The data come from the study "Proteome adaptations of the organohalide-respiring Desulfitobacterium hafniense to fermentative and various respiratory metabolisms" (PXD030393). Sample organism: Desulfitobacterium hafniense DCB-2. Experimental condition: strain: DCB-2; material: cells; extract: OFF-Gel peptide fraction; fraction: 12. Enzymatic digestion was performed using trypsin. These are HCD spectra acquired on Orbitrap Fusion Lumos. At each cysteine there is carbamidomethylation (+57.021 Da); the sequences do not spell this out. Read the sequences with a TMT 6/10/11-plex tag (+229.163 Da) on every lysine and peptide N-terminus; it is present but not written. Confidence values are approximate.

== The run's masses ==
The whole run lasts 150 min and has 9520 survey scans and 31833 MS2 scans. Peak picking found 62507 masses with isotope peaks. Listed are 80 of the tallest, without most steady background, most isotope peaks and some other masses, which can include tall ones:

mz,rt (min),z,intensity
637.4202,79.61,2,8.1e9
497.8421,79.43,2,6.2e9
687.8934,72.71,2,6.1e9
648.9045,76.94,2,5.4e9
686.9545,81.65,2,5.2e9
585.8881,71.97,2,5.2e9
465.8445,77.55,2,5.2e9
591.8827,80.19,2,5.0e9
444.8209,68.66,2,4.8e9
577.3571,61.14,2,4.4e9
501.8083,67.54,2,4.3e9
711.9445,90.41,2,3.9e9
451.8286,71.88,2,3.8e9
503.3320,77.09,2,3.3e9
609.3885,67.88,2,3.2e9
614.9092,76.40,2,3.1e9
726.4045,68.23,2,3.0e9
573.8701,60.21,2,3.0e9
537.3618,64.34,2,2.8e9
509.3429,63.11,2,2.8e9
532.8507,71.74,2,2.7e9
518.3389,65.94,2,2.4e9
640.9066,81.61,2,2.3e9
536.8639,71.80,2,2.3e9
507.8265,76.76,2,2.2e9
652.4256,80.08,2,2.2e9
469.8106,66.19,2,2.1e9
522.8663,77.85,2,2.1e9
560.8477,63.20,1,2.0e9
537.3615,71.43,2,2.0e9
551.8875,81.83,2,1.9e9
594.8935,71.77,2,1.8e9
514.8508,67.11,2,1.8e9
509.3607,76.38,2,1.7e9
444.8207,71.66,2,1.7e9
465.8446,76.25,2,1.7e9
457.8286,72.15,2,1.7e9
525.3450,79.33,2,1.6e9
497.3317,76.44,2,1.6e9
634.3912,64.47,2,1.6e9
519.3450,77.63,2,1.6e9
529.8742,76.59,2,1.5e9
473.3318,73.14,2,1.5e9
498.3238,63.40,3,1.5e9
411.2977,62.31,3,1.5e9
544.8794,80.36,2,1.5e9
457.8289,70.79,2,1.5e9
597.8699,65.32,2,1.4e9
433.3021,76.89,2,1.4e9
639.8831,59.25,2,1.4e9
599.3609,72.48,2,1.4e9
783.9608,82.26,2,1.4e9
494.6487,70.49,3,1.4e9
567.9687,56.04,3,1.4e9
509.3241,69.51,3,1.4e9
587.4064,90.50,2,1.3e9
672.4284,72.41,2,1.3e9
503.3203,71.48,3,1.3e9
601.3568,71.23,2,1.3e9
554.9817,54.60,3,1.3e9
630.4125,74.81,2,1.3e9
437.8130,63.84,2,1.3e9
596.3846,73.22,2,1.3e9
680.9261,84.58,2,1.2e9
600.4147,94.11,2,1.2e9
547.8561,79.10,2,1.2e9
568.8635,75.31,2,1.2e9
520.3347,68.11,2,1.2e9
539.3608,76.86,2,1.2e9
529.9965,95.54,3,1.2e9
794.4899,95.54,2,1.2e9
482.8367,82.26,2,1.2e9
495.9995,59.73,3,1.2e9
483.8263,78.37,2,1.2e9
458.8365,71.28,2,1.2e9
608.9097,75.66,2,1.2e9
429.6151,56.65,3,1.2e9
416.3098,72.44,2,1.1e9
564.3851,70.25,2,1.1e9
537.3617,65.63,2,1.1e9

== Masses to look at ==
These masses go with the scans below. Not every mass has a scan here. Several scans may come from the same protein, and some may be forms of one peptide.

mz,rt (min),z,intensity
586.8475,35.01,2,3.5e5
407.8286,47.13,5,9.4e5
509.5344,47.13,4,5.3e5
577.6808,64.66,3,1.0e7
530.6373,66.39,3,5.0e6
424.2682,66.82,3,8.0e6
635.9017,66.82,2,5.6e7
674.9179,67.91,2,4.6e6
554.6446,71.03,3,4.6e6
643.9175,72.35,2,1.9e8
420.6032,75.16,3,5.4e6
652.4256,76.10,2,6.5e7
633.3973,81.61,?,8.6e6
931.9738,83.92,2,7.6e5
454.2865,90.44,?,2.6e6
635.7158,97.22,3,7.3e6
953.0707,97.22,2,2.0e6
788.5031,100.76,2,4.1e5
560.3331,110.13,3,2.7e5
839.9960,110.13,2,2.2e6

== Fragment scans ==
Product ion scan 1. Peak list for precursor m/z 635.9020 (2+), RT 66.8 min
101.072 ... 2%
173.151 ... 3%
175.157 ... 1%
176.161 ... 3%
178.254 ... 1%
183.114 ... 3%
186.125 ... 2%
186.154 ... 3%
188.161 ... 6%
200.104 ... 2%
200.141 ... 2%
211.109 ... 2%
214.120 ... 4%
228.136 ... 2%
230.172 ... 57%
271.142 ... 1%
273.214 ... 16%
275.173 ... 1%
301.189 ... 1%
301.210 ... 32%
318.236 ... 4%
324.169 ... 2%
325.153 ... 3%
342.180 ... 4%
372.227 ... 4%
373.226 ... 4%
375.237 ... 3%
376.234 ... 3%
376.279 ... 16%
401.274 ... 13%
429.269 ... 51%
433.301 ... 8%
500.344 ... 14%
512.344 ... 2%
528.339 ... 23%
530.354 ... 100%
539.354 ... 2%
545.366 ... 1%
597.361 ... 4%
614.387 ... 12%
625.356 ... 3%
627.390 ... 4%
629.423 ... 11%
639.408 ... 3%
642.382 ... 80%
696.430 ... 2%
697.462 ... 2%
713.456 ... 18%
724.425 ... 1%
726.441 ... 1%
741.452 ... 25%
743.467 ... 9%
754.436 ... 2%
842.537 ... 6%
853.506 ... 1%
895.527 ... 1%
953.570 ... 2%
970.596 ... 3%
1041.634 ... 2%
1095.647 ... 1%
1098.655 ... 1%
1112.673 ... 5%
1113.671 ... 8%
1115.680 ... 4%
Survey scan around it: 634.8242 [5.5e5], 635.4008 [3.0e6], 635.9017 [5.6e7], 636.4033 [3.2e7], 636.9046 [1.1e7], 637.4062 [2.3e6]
Interpretation: AQVNVPGK
Match confidence: 99%
From: Radical SAM domain protein (Dhaf_4182, B8FTU8)
Peak annotations: 530.354: y3, 642.382: b4, 230.172: cleaved tag, 429.269: b2, 301.210: b1, 741.452: b5, 528.339: b3, 713.456: a5, 273.214: a1, 376.279: y1, 500.344: a3, 401.274: a2, 614.387: a4, 629.423: y4, 743.467: y5, 433.301: y2, 842.537: y6, 627.390: precursor-NH3++, 342.180: internal QVN, 214.120: internal VN, 625.356: b4-NH3, 970.596: y7, 200.141: internal QV-CO, 186.125: internal VN-CO, 228.136: internal QV, 953.570: y7-NH3, 512.344: y3-H2O, 101.072: Q immonium, 726.441: y5-NH3, 895.527: b7, 724.425: b5-NH3

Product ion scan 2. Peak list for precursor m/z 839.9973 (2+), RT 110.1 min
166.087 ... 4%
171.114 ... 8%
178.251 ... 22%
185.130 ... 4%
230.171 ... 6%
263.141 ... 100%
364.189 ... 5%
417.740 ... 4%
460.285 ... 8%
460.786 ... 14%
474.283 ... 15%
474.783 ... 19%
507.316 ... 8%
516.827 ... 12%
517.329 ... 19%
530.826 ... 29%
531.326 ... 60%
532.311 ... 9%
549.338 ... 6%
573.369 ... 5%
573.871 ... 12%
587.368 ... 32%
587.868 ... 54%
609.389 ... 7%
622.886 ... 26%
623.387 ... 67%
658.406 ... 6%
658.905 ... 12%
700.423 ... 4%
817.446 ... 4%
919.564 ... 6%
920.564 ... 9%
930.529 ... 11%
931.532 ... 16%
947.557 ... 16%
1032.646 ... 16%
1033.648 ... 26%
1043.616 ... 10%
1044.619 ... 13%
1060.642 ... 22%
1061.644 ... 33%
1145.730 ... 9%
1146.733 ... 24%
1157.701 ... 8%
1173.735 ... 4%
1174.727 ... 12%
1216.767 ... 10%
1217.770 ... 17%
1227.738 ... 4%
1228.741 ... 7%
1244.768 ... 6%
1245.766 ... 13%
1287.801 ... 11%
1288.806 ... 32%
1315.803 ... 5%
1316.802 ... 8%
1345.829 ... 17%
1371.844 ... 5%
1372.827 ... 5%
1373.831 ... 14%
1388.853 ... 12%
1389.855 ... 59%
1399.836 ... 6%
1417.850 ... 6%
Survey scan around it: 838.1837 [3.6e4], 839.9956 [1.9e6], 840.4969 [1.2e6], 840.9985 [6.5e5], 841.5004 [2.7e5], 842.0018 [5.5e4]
Interpretation: YRPTSLIIAATPF
Match confidence: 99%
From: Pyruvate kinase (Dhaf_2755, B8FWG8)
Peak annotations: 263.141: y2, 531.326: b2-H2O, 587.368: b8++, 530.826: b7++, 622.886: b9++, 1060.642: b7, 947.557: b6, 1032.646: a7, 474.283: b6++, 930.529: b6-NH3, 1287.801: a10, 1216.767: a9, 1043.616: b7-NH3, 532.311: b2-NH3, 1145.730: a8, 1316.802: b10 13C, 1399.836: b11-NH3, 919.564: a6, 230.171: cleaved tag, 1244.768: b9, 658.406: b10++, 549.338: b2, 364.189: y3, 1315.803: b10, 817.446: b5-NH3, 1227.738: b9-NH3, 1173.735: b8, 166.087: y1

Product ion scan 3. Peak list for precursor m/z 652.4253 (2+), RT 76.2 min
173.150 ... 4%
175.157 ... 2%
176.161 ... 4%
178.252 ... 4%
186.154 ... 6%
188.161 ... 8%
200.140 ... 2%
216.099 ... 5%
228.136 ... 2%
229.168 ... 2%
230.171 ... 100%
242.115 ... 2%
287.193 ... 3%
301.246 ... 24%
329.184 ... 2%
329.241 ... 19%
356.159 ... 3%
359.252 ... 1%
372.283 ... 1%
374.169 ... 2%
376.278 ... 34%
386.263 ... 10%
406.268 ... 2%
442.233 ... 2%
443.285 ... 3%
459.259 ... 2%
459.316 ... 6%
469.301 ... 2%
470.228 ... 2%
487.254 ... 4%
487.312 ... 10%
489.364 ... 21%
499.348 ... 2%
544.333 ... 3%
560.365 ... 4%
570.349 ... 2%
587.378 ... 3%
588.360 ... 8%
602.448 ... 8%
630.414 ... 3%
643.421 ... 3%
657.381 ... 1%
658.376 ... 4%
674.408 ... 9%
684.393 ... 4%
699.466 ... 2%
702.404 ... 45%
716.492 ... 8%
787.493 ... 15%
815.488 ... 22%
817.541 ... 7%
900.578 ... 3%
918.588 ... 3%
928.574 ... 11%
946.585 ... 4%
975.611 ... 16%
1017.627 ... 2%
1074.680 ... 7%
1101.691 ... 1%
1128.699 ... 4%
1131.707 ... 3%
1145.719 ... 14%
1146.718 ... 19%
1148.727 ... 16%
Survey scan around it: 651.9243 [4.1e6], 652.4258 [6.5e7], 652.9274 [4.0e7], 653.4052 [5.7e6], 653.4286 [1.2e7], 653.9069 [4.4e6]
Interpretation: VGTTNIIK
Match confidence: 99%
From: Pyruvate kinase (Dhaf_2755, B8FWG8)
Peak annotations: 230.171: cleaved tag, 702.404: b5, 376.278: y1, 301.246: a1, 815.488: b6, 489.364: y2, 329.241: b1, 975.611: y7, 787.493: a6, 928.574: b7, 386.263: b2, 487.312: b3, 674.408: a5, 602.448: y3, 716.492: y4, 588.360: b4, 817.541: y5, 459.316: a3, 216.099: internal TN, 560.365: a4, 684.393: b5-H2O, 918.588: y6, 643.421: precursor-H2O++, 900.578: y6-H2O, 469.301: b3-H2O, 374.169: internal GTTN, 200.140: internal NI-CO, 329.184: internal TNI, 570.349: b4-H2O, 699.466: y4-NH3, 228.136: internal NI, 359.252: y1-NH3

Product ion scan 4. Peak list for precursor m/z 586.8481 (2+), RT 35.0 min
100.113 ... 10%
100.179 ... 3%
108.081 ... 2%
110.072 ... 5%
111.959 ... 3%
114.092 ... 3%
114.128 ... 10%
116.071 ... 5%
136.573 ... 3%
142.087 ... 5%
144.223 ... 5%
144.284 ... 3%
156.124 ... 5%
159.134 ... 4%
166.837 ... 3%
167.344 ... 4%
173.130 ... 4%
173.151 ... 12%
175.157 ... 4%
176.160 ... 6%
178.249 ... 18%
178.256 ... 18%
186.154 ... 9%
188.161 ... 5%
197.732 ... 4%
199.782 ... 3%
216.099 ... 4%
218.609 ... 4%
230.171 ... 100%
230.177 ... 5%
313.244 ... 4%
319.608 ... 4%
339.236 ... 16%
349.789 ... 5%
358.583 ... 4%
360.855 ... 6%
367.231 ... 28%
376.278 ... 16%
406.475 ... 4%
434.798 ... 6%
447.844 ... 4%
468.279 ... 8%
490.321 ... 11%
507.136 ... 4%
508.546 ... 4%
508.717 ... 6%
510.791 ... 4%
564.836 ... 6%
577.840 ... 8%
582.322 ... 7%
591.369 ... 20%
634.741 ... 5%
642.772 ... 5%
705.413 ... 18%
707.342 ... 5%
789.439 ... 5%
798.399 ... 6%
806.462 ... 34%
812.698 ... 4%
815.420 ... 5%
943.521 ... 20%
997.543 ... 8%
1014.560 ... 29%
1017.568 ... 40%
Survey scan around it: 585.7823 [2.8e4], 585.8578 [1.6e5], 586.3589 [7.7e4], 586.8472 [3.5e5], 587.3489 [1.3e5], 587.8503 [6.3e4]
Interpretation: HTGQGSK
Match confidence: 25%
Next best: another sequence or form, 75%
From: Sporulation protein YhbH (Dhaf_3005, B8FYV5), if the peptide is right
Peak annotations: 230.171: cleaved tag, 806.462: y6, 367.231: b1, 705.413: y5, 376.278: y1, 339.236: a1, 468.279: b2, 577.840: precursor-H2O++, 789.439: y6-NH3, 110.072: H immonium

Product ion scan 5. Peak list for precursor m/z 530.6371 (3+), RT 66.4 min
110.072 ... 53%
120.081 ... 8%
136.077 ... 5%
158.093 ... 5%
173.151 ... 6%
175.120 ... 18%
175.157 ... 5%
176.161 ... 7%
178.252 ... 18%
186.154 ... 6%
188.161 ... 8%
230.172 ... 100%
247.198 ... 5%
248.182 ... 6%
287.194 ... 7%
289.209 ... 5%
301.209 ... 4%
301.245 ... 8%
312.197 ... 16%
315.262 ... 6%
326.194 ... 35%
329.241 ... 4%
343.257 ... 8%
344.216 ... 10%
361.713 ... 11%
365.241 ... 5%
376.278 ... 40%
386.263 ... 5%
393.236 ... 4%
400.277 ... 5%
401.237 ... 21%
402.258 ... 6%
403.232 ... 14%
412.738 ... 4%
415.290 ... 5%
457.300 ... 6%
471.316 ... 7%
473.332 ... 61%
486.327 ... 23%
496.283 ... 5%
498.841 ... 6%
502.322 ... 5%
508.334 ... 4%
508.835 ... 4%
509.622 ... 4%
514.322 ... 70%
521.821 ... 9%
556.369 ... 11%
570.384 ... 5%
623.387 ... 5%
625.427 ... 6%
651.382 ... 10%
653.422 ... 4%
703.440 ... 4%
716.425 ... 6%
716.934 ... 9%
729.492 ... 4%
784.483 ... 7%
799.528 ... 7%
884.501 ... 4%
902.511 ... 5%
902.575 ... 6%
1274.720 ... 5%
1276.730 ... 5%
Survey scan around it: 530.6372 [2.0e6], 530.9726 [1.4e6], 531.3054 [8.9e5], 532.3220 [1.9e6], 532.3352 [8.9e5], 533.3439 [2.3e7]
Interpretation: NGLHATFM(ox)PK
Match confidence: 99%
From: Glutamine synthetase (Dhaf_0994, B8FYG7)
Peak annotations: 230.172: cleaved tag, 514.322: b3, 473.332: y2, 110.072: H immonium, 376.278: y1, 326.194: b4++, 486.327: a3, 401.237: b2, 403.232: b6-H2O++, 556.369: y3-CH4SO, 361.713: b5++, 344.216: b1, 651.382: b4, 120.081: F immonium, 623.387: a4, 703.440: y4-CH4SO

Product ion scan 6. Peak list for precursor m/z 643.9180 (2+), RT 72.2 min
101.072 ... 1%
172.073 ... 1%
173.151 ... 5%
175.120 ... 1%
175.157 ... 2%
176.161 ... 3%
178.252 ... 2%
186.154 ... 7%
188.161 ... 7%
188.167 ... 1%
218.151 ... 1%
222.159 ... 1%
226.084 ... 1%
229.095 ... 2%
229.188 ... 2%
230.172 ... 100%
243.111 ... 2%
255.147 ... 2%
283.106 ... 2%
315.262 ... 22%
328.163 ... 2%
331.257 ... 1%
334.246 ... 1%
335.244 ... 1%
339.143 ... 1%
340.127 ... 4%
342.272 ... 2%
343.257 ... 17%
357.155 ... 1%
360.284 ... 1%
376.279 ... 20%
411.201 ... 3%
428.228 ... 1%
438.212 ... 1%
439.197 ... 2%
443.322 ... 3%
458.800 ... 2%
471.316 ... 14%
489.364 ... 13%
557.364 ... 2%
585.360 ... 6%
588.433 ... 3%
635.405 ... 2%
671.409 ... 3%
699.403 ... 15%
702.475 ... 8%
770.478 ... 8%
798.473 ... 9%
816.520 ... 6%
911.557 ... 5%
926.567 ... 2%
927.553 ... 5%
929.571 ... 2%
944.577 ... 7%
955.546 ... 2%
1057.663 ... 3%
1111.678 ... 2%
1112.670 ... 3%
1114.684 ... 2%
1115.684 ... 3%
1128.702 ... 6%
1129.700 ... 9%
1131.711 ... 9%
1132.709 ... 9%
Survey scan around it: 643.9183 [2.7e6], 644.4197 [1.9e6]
Interpretation: IQNGGVLK
Match confidence: 99%
From: Pyruvate kinase (Dhaf_2755, B8FWG8)
Peak annotations: 230.172: cleaved tag, 315.262: a1, 376.279: y1, 343.257: b1, 699.403: b5, 471.316: b2, 489.364: y2, 798.473: b6, 770.478: a6, 702.475: y5, 944.577: y7, 816.520: y6, 585.360: b3, 927.553: y7-NH3, 911.557: b7, 588.433: y3, 671.409: a5, 443.322: a2, 229.095: internal NGG, 557.364: a3, 635.405: precursor-NH3++, 243.111: internal QN, 328.163: internal NGGV, 172.073: internal NG, 357.155: internal QNGG, 101.072: Q immonium

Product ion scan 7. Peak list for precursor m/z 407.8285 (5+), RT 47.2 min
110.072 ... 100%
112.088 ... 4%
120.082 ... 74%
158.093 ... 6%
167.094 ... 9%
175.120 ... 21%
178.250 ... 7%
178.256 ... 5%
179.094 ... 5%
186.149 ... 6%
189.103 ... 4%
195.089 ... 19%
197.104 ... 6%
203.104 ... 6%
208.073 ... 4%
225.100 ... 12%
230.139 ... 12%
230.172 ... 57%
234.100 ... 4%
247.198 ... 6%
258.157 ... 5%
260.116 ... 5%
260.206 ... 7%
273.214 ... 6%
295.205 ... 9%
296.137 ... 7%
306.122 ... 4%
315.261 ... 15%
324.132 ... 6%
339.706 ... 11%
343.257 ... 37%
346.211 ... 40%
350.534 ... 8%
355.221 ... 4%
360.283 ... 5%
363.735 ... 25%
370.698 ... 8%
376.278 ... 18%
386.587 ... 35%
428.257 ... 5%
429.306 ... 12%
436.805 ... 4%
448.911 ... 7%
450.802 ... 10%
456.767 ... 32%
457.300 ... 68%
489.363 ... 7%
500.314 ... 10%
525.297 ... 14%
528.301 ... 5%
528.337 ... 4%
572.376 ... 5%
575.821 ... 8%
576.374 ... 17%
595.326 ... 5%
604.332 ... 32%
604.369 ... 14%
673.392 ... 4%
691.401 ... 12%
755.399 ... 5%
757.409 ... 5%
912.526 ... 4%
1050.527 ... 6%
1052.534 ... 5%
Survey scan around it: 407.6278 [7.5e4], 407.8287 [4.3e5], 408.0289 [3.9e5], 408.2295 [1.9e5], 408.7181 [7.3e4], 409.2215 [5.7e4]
Interpretation: LNFSHGTHGEHGKR
Match confidence: 99%
From: Pyruvate kinase (Dhaf_2755, B8FWG8)
Peak annotations: 110.072: H immonium, 120.082: F immonium, 457.300: b2, 230.172: cleaved tag, 343.257: b1, 604.332: y9++, 456.767: y6++, 363.735: y4++, 175.120: y1, 195.089: internal HG, 576.374: a3, 315.261: a1, 604.369: b3, 525.297: y7++, 225.100: internal SH, 429.306: a2, 691.401: b4, 167.094: internal HG-CO, 295.205: y3++, 575.821: y8++, 350.534: y7+++, 448.911: y10+++, 296.137: internal HGT, 197.104: internal SH-CO, 158.093: y1-NH3, 324.132: internal HGE, 572.376: y3-NH3, 595.326: y9-H2O++, 428.257: y5++, 306.122: internal HGE-H2O, 112.088: R-NH3 immonium, 673.392: b4-H2O, 912.526: y6, 355.221: y4-NH3++

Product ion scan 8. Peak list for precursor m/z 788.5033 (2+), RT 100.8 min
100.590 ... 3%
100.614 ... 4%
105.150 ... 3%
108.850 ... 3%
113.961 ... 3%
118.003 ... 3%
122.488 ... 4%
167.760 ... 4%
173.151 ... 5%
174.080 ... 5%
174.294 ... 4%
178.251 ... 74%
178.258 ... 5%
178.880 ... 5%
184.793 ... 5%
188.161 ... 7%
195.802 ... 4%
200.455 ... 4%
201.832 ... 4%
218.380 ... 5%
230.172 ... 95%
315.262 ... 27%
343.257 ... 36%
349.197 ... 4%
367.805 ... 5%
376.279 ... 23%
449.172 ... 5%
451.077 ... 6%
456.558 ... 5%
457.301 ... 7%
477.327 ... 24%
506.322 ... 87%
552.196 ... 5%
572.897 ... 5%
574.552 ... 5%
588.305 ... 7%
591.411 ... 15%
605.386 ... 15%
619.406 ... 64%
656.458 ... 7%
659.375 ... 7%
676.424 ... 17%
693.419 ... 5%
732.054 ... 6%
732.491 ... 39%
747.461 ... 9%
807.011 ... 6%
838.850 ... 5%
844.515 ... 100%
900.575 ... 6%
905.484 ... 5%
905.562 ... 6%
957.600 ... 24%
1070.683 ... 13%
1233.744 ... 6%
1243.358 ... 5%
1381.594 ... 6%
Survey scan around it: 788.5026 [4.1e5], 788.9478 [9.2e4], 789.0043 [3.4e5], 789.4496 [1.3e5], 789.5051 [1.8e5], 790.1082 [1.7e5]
Interpretation: no reliable match

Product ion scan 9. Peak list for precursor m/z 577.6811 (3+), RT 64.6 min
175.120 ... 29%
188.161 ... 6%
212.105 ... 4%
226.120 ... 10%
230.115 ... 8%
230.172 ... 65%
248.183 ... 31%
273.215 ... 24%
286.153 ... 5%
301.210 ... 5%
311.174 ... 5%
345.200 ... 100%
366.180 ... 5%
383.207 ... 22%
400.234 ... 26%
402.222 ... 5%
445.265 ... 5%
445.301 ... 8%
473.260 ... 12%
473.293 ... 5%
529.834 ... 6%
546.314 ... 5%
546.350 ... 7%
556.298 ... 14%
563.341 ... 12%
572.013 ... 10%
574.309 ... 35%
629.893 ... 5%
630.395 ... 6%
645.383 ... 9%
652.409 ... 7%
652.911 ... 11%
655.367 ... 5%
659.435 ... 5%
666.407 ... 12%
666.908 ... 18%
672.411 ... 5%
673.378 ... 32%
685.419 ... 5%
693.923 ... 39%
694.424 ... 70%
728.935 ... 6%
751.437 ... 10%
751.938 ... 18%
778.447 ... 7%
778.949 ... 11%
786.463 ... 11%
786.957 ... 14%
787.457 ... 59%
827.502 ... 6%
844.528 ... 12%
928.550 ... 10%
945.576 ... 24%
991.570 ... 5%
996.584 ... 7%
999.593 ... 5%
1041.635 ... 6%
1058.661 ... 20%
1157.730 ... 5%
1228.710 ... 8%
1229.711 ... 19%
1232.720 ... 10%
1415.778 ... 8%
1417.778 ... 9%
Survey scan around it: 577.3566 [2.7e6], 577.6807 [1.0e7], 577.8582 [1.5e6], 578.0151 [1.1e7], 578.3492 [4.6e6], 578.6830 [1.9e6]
Interpretation: N(deam)GATVLTSKPQR
Match confidence: 99%
From: Radical SAM domain protein (Dhaf_4182, B8FTU8)
Peak annotations: 345.200: b1, 230.172: cleaved tag, 693.923: y11++, 574.309: b4, 673.378: b5, 175.120: y1, 400.234: y3, 945.576: y6, 383.207: y3-NH3, 1058.661: y7, 666.908: b9++ 13C, 556.298: b4-H2O, 844.528: y5, 666.407: b9++, 473.260: b3, 786.463: b6, 226.120: internal PQ, 928.550: y6-NH3, 645.383: a5, 445.301: internal SK, 230.115: internal GAT, 546.350: internal TSK, 630.395: y9++ 13C, 1041.635: y7-NH3, 827.502: y5-NH3, 529.834: y7++, 473.293: y6++, 445.265: a3, 1157.730: y8, 655.367: b5-H2O, 546.314: a4, 659.435: internal LTSK, 629.893: y9++, 286.153: y2-NH3, 402.222: b2, 212.105: internal GAT-H2O

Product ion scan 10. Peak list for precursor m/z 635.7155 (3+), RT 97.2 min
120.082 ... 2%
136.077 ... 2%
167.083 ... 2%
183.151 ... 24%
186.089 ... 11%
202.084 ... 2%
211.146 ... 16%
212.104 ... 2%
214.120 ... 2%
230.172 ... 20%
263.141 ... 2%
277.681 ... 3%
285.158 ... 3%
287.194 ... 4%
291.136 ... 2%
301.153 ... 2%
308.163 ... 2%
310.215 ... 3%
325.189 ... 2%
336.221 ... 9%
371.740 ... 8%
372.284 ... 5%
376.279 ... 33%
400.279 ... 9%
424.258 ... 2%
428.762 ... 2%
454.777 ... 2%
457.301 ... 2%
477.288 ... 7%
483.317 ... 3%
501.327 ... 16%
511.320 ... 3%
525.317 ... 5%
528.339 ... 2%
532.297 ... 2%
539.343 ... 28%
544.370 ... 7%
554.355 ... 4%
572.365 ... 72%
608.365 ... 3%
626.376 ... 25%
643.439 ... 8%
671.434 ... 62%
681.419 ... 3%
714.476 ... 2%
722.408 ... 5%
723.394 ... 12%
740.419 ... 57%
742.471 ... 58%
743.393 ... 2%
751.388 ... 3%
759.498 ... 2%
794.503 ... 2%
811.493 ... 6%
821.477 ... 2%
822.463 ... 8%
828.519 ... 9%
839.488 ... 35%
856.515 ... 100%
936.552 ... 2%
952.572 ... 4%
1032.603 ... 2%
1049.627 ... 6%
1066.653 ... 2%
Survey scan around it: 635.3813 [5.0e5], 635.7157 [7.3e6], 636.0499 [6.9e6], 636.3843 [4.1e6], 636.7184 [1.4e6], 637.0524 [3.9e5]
Interpretation: GITAVANPLVNSYK
Match confidence: 99%
From: Glutamine synthetase (Dhaf_0994, B8FYG7)
Peak annotations: 856.515: b7, 572.365: b4, 671.434: b5, 742.471: b6, 740.419: y4, 839.488: y5, 376.279: y1, 539.343: y2, 626.376: y3, 183.151: internal PL-CO, 230.172: cleaved tag, 501.327: b3, 211.146: internal PL, 723.394: y4-NH3, 186.089: internal AN, 828.519: a7, 400.279: b2, 643.439: a5, 822.463: y5-NH3, 544.370: a4, 1049.627: y7, 372.284: a2, 722.408: y4-H2O, 525.317: y7++, 554.355: b4-H2O, 952.572: y6, 287.194: b1, 483.317: b3-H2O, 608.365: y3-H2O, 310.215: internal PLV, 285.158: internal VAN, 821.477: y5-H2O, 325.189: internal NPL, 212.104: internal NP, 202.084: internal NS, 714.476: a6, 136.077: Y immonium, 214.120: internal VN, 1066.653: b9, 301.153: internal VNS, 1032.603: y7-NH3, 424.258: internal NPLV

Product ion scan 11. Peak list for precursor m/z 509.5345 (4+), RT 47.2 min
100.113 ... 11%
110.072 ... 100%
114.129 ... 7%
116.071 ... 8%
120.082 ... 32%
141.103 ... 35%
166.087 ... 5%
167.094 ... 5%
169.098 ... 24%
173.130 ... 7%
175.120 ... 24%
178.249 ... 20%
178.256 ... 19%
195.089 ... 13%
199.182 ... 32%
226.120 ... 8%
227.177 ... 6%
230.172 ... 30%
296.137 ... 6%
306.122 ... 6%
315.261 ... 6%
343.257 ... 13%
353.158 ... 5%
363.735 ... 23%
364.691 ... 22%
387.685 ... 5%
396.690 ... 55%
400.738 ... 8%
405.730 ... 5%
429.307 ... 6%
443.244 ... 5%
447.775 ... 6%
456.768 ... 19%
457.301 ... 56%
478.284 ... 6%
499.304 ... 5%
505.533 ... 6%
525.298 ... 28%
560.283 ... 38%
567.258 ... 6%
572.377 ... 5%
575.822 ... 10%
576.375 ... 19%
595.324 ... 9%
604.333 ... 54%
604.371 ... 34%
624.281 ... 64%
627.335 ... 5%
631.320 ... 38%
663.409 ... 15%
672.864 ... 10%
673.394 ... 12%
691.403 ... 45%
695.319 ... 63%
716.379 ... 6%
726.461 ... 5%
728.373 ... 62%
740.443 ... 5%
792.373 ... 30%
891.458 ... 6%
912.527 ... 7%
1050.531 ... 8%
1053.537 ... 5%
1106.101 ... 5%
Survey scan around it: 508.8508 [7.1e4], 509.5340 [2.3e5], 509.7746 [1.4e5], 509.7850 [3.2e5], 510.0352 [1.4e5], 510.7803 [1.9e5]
Same neutral mass as scan 7, in a different charge state and at about the same time. Shared peaks include that scan's b4, y1, y4++, y6, y6++, y7++, y8++ and y9++.
Interpretation: LNFSHGTHGEHGKR
Match confidence: 99%
From: Pyruvate kinase (Dhaf_2755, B8FWG8)
Peak annotations: 110.072: H immonium, 457.301: b2, 604.333: y9++, 691.403: b4, 604.371: b3, 120.082: F immonium, 230.172: cleaved tag, 525.298: y7++, 175.120: y1, 363.735: y4++, 456.768: y6++, 576.375: a3, 663.409: a4, 195.089: internal HG, 343.257: b1, 673.394: b4-H2O, 672.864: y10++, 575.822: y8++, 595.324: y9-H2O++, 912.527: y6, 296.137: internal HGT, 716.379: y11++, 315.261: a1, 429.307: a2, 572.377: y3-NH3, 443.244: b6++, 167.094: internal HG-CO, 726.461: y4, 405.730: b5-H2O++, 353.158: internal GTHG

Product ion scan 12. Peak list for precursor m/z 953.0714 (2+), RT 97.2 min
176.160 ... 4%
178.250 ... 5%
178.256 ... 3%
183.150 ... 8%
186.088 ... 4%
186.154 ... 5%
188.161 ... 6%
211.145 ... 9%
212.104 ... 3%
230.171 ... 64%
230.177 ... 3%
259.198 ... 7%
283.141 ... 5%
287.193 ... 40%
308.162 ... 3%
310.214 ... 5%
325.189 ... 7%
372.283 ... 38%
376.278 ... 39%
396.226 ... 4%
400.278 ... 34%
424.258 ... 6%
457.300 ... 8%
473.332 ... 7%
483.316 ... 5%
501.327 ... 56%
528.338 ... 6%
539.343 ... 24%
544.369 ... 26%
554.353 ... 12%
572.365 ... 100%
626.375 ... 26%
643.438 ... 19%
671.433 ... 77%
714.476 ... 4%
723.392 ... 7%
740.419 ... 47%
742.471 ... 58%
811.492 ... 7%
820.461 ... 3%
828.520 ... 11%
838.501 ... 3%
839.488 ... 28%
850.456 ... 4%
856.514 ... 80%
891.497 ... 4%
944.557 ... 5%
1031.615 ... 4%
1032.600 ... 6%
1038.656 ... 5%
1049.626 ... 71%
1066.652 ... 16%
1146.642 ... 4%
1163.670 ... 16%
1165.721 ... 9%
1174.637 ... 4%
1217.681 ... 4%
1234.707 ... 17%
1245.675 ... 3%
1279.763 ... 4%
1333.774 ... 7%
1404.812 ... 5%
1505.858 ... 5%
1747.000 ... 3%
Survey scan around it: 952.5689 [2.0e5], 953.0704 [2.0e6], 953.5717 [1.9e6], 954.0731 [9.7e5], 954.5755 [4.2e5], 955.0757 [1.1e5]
The same neutral mass as scan 10, at another charge and at about the same time. Shared peaks include that scan's b7, b9, y1, y2, y3, y4, y5 and y7.
Interpretation: GITAVANPLVNSYK
Match confidence: 99%
From: Glutamine synthetase (Dhaf_0994, B8FYG7)
Peak annotations: 572.365: b4, 856.514: b7, 671.433: b5, 1049.626: y7, 230.171: cleaved tag, 742.471: b6, 501.327: b3, 740.419: y4, 287.193: b1, 376.278: y1, 372.283: a2, 400.278: b2, 839.488: y5, 626.375: y3, 544.369: a4, 539.343: y2, 643.438: a5, 1234.707: y9, 1066.652: b9, 1163.670: y8, 554.353: b4-H2O, 828.520: a7, 1165.721: b10, 211.145: internal PL, 183.150: internal PL-CO, 723.392: y4-NH3, 1333.774: y10, 259.198: a1, 325.189: internal NPL, 473.332: a3, 424.258: internal NPLV, 1032.600: y7-NH3, 483.316: b3-H2O, 944.557: precursor-NH3++, 310.214: internal PLV, 1038.656: a9, 283.141: internal ANP, 1505.858: y12, 1404.812: y11, 1031.615: y7-H2O, 714.476: a6, 1217.681: y9-NH3, 396.226: internal ANPL, 1146.642: y8-NH3, 186.088: internal AN, 1279.763: b11, 212.104: internal NP, 838.501: b7-H2O

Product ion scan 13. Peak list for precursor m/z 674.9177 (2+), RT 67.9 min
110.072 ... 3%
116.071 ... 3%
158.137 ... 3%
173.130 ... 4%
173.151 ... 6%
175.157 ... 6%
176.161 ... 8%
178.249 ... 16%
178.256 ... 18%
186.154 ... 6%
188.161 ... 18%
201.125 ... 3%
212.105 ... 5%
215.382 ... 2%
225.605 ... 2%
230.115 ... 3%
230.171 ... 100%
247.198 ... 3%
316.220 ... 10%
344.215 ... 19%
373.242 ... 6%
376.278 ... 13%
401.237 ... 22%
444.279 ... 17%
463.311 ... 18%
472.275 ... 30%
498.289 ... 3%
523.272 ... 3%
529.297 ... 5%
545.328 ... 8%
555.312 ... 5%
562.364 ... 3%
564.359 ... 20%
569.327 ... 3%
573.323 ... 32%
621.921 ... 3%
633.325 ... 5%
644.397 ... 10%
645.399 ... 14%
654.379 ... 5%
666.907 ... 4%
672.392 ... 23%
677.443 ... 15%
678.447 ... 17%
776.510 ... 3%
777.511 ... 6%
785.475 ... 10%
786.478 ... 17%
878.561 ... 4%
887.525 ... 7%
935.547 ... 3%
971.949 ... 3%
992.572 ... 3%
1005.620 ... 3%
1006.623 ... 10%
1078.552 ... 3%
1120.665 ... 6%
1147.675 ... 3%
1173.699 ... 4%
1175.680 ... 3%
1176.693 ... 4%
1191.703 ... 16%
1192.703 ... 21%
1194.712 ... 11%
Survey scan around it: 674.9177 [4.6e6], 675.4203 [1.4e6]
Interpretation: NGATVLTSK
Match confidence: 99%
From: Radical SAM domain protein (Dhaf_4182, B8FTU8)
Peak annotations: 230.171: cleaved tag, 573.323: b4, 472.275: b3, 672.392: b5, 401.237: b2, 564.359: y3, 344.215: b1, 463.311: y2, 444.279: a3, 677.443: y4, 376.278: y1, 644.397: a5, 785.475: b6, 316.220: a1, 545.328: a4, 373.242: a2, 555.312: b4-H2O, 654.379: b5-H2O, 212.105: internal GAT-H2O, 1005.620: y8, 776.510: y5, 230.115: internal GAT

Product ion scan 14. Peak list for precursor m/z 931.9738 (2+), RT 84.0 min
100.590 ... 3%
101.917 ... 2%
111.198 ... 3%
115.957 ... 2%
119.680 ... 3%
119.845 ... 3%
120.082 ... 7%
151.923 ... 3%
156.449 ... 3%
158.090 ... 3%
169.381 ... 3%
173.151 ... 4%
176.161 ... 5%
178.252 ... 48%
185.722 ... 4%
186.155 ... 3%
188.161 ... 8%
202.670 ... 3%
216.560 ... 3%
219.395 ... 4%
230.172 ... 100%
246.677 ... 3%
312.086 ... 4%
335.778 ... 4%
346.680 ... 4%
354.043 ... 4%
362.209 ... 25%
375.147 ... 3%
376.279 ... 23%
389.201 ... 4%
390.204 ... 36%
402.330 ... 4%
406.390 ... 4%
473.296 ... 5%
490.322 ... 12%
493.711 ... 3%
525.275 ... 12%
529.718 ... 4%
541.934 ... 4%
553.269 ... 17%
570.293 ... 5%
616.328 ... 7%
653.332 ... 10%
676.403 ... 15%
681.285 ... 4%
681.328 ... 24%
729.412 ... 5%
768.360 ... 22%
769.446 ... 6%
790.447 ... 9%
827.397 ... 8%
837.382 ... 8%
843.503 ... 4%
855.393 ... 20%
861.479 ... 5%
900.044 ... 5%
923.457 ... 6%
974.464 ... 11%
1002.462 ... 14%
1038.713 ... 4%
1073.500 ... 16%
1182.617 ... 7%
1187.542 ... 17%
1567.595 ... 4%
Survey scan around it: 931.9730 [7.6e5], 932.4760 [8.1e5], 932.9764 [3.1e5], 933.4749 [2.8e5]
Interpretation: CYQSSFANWNK
Match confidence: 99%
From: Radical SAM domain protein (Dhaf_4182, B8FTU8)
Peak annotations: 230.172: cleaved tag, 390.204: b1, 362.209: a1, 681.328: b3, 376.279: y1, 768.360: b4, 855.393: b5, 1187.542: b8, 553.269: b2, 1073.500: b7, 676.403: y3, 1002.462: b6, 490.322: y2, 525.275: a2, 974.464: a6, 653.332: a3, 790.447: y4, 837.382: b5-H2O, 827.397: a5, 120.082: F immonium, 1182.617: y8, 923.457: precursor-NH3++, 473.296: y2-NH3, 861.479: y5

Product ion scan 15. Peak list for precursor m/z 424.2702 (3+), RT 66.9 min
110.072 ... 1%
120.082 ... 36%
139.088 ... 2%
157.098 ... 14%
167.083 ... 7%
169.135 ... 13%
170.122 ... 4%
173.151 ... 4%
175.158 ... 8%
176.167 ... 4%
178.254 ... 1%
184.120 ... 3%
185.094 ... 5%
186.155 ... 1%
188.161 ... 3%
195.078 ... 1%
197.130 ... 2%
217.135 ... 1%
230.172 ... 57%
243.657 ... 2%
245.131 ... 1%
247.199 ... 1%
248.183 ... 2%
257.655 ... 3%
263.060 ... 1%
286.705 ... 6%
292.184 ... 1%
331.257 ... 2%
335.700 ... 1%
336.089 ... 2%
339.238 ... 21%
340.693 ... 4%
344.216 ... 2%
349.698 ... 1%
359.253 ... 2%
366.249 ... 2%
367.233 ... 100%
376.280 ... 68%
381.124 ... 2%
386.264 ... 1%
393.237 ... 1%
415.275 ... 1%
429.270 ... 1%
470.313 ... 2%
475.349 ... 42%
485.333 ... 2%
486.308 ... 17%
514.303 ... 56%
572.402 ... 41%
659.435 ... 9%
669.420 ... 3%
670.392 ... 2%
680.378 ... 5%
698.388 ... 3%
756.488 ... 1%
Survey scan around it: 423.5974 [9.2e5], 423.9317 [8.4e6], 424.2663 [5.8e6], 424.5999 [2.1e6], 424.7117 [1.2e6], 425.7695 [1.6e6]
Interpretation: AQVNVPGK
Match confidence: 35%
Next best: HFPSPVK picked at isotope +1, 30%; another sequence or form, 35%
Different peptides fit this precursor.
From: Radical SAM domain protein (Dhaf_4182, B8FTU8), if the peptide is right
Peak annotations, assuming the first: 376.280: y1, 230.172: cleaved tag, 359.253: y1-NH3, 429.270: b2

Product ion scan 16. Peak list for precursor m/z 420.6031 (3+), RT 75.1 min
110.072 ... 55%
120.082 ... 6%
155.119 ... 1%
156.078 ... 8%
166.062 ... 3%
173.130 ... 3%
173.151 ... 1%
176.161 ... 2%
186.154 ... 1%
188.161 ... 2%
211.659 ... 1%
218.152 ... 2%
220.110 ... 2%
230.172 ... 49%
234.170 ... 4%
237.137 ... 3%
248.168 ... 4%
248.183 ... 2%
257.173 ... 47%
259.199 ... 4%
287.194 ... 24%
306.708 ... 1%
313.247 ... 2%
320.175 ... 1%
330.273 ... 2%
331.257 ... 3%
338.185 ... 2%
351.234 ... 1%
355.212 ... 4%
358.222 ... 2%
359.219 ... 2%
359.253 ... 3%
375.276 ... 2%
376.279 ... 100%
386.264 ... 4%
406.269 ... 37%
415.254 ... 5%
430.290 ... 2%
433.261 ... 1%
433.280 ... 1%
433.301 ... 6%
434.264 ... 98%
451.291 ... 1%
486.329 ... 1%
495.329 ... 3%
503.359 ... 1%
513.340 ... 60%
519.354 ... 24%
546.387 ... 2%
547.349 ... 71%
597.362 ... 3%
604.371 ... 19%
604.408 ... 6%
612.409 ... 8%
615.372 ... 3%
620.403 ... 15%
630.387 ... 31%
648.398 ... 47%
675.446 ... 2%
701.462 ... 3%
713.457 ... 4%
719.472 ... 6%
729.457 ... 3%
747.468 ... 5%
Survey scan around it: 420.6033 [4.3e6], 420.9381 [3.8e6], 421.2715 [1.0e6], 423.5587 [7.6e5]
Interpretation: GFLTVHK
Match confidence: 99%
From: Transcriptional repressor, CopY family (Dhaf_1935, B8FR60)
Peak annotations: 376.279: y1, 434.264: b2, 547.349: b3, 513.340: y2, 110.072: H immonium, 230.172: cleaved tag, 648.398: b4, 257.173: y2++, 406.269: a2, 630.387: b4-H2O, 287.194: b1, 519.354: a3, 620.403: a4, 612.409: y3, 120.082: F immonium, 719.472: a5, 747.468: b5, 259.199: a1, 713.457: y4, 495.329: y2-H2O, 729.457: b5-H2O, 359.253: y1-NH3, 237.137: internal VH, 338.185: internal TVH, 306.708: y3++, 320.175: internal TVH-H2O

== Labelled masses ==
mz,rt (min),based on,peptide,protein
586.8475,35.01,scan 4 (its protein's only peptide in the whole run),HTGQGSK (only a guess),"Sporulation protein YhbH (B8FYV5), if the peptide is right (rests on one peptide)"
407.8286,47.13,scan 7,LNFSHGTHGEHGKR,Pyruvate kinase (B8FWG8)
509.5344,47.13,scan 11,LNFSHGTHGEHGKR,Pyruvate kinase (B8FWG8)
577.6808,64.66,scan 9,N(deam)GATVLTSKPQR,Radical SAM domain protein (B8FTU8)
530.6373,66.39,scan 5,NGLHATFM(ox)PK,Glutamine synthetase (B8FYG7)
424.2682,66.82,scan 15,AQVNVPGK (only a guess),"Radical SAM domain protein (B8FTU8), if the peptide is right"
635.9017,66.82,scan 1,AQVNVPGK,Radical SAM domain protein (B8FTU8)
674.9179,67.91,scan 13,NGATVLTSK,Radical SAM domain protein (B8FTU8)
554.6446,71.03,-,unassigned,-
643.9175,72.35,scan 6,IQNGGVLK,Pyruvate kinase (B8FWG8)
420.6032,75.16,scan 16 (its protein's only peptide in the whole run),GFLTVHK,"Transcriptional repressor, CopY family (B8FR60) (rests on one peptide)"
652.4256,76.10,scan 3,VGTTNIIK,Pyruvate kinase (B8FWG8)
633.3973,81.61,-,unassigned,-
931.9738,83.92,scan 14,CYQSSFANWNK,Radical SAM domain protein (B8FTU8)
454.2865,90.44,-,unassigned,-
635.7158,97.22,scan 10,GITAVANPLVNSYK,Glutamine synthetase (B8FYG7)
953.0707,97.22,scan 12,GITAVANPLVNSYK,Glutamine synthetase (B8FYG7)
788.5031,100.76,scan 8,unassigned,-
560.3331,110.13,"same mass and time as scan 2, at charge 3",YRPTSLIIAATPF,Pyruvate kinase (B8FWG8)
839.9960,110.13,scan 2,YRPTSLIIAATPF,Pyruvate kinase (B8FWG8)

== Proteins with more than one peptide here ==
- Scans 1, 9, 13 and 14: 4 peptides of Radical SAM domain protein (Dhaf_4182, B8FTU8). These scans cover residues 33-44, 325-332 and 340-350 of its 367 residues. Scan 15 may belong here too.
- Scans 2, 3, 6, 7 and 11: 4 peptides of Pyruvate kinase (Dhaf_2755, B8FWG8). These scans cover residues 33-46, 145-152, 385-397 and 455-462 of its 577 residues.
- Scans 5, 10 and 12: 2 peptides of Glutamine synthetase (Dhaf_0994, B8FYG7). These scans cover residues 223-232 and 282-295 of its 442 residues.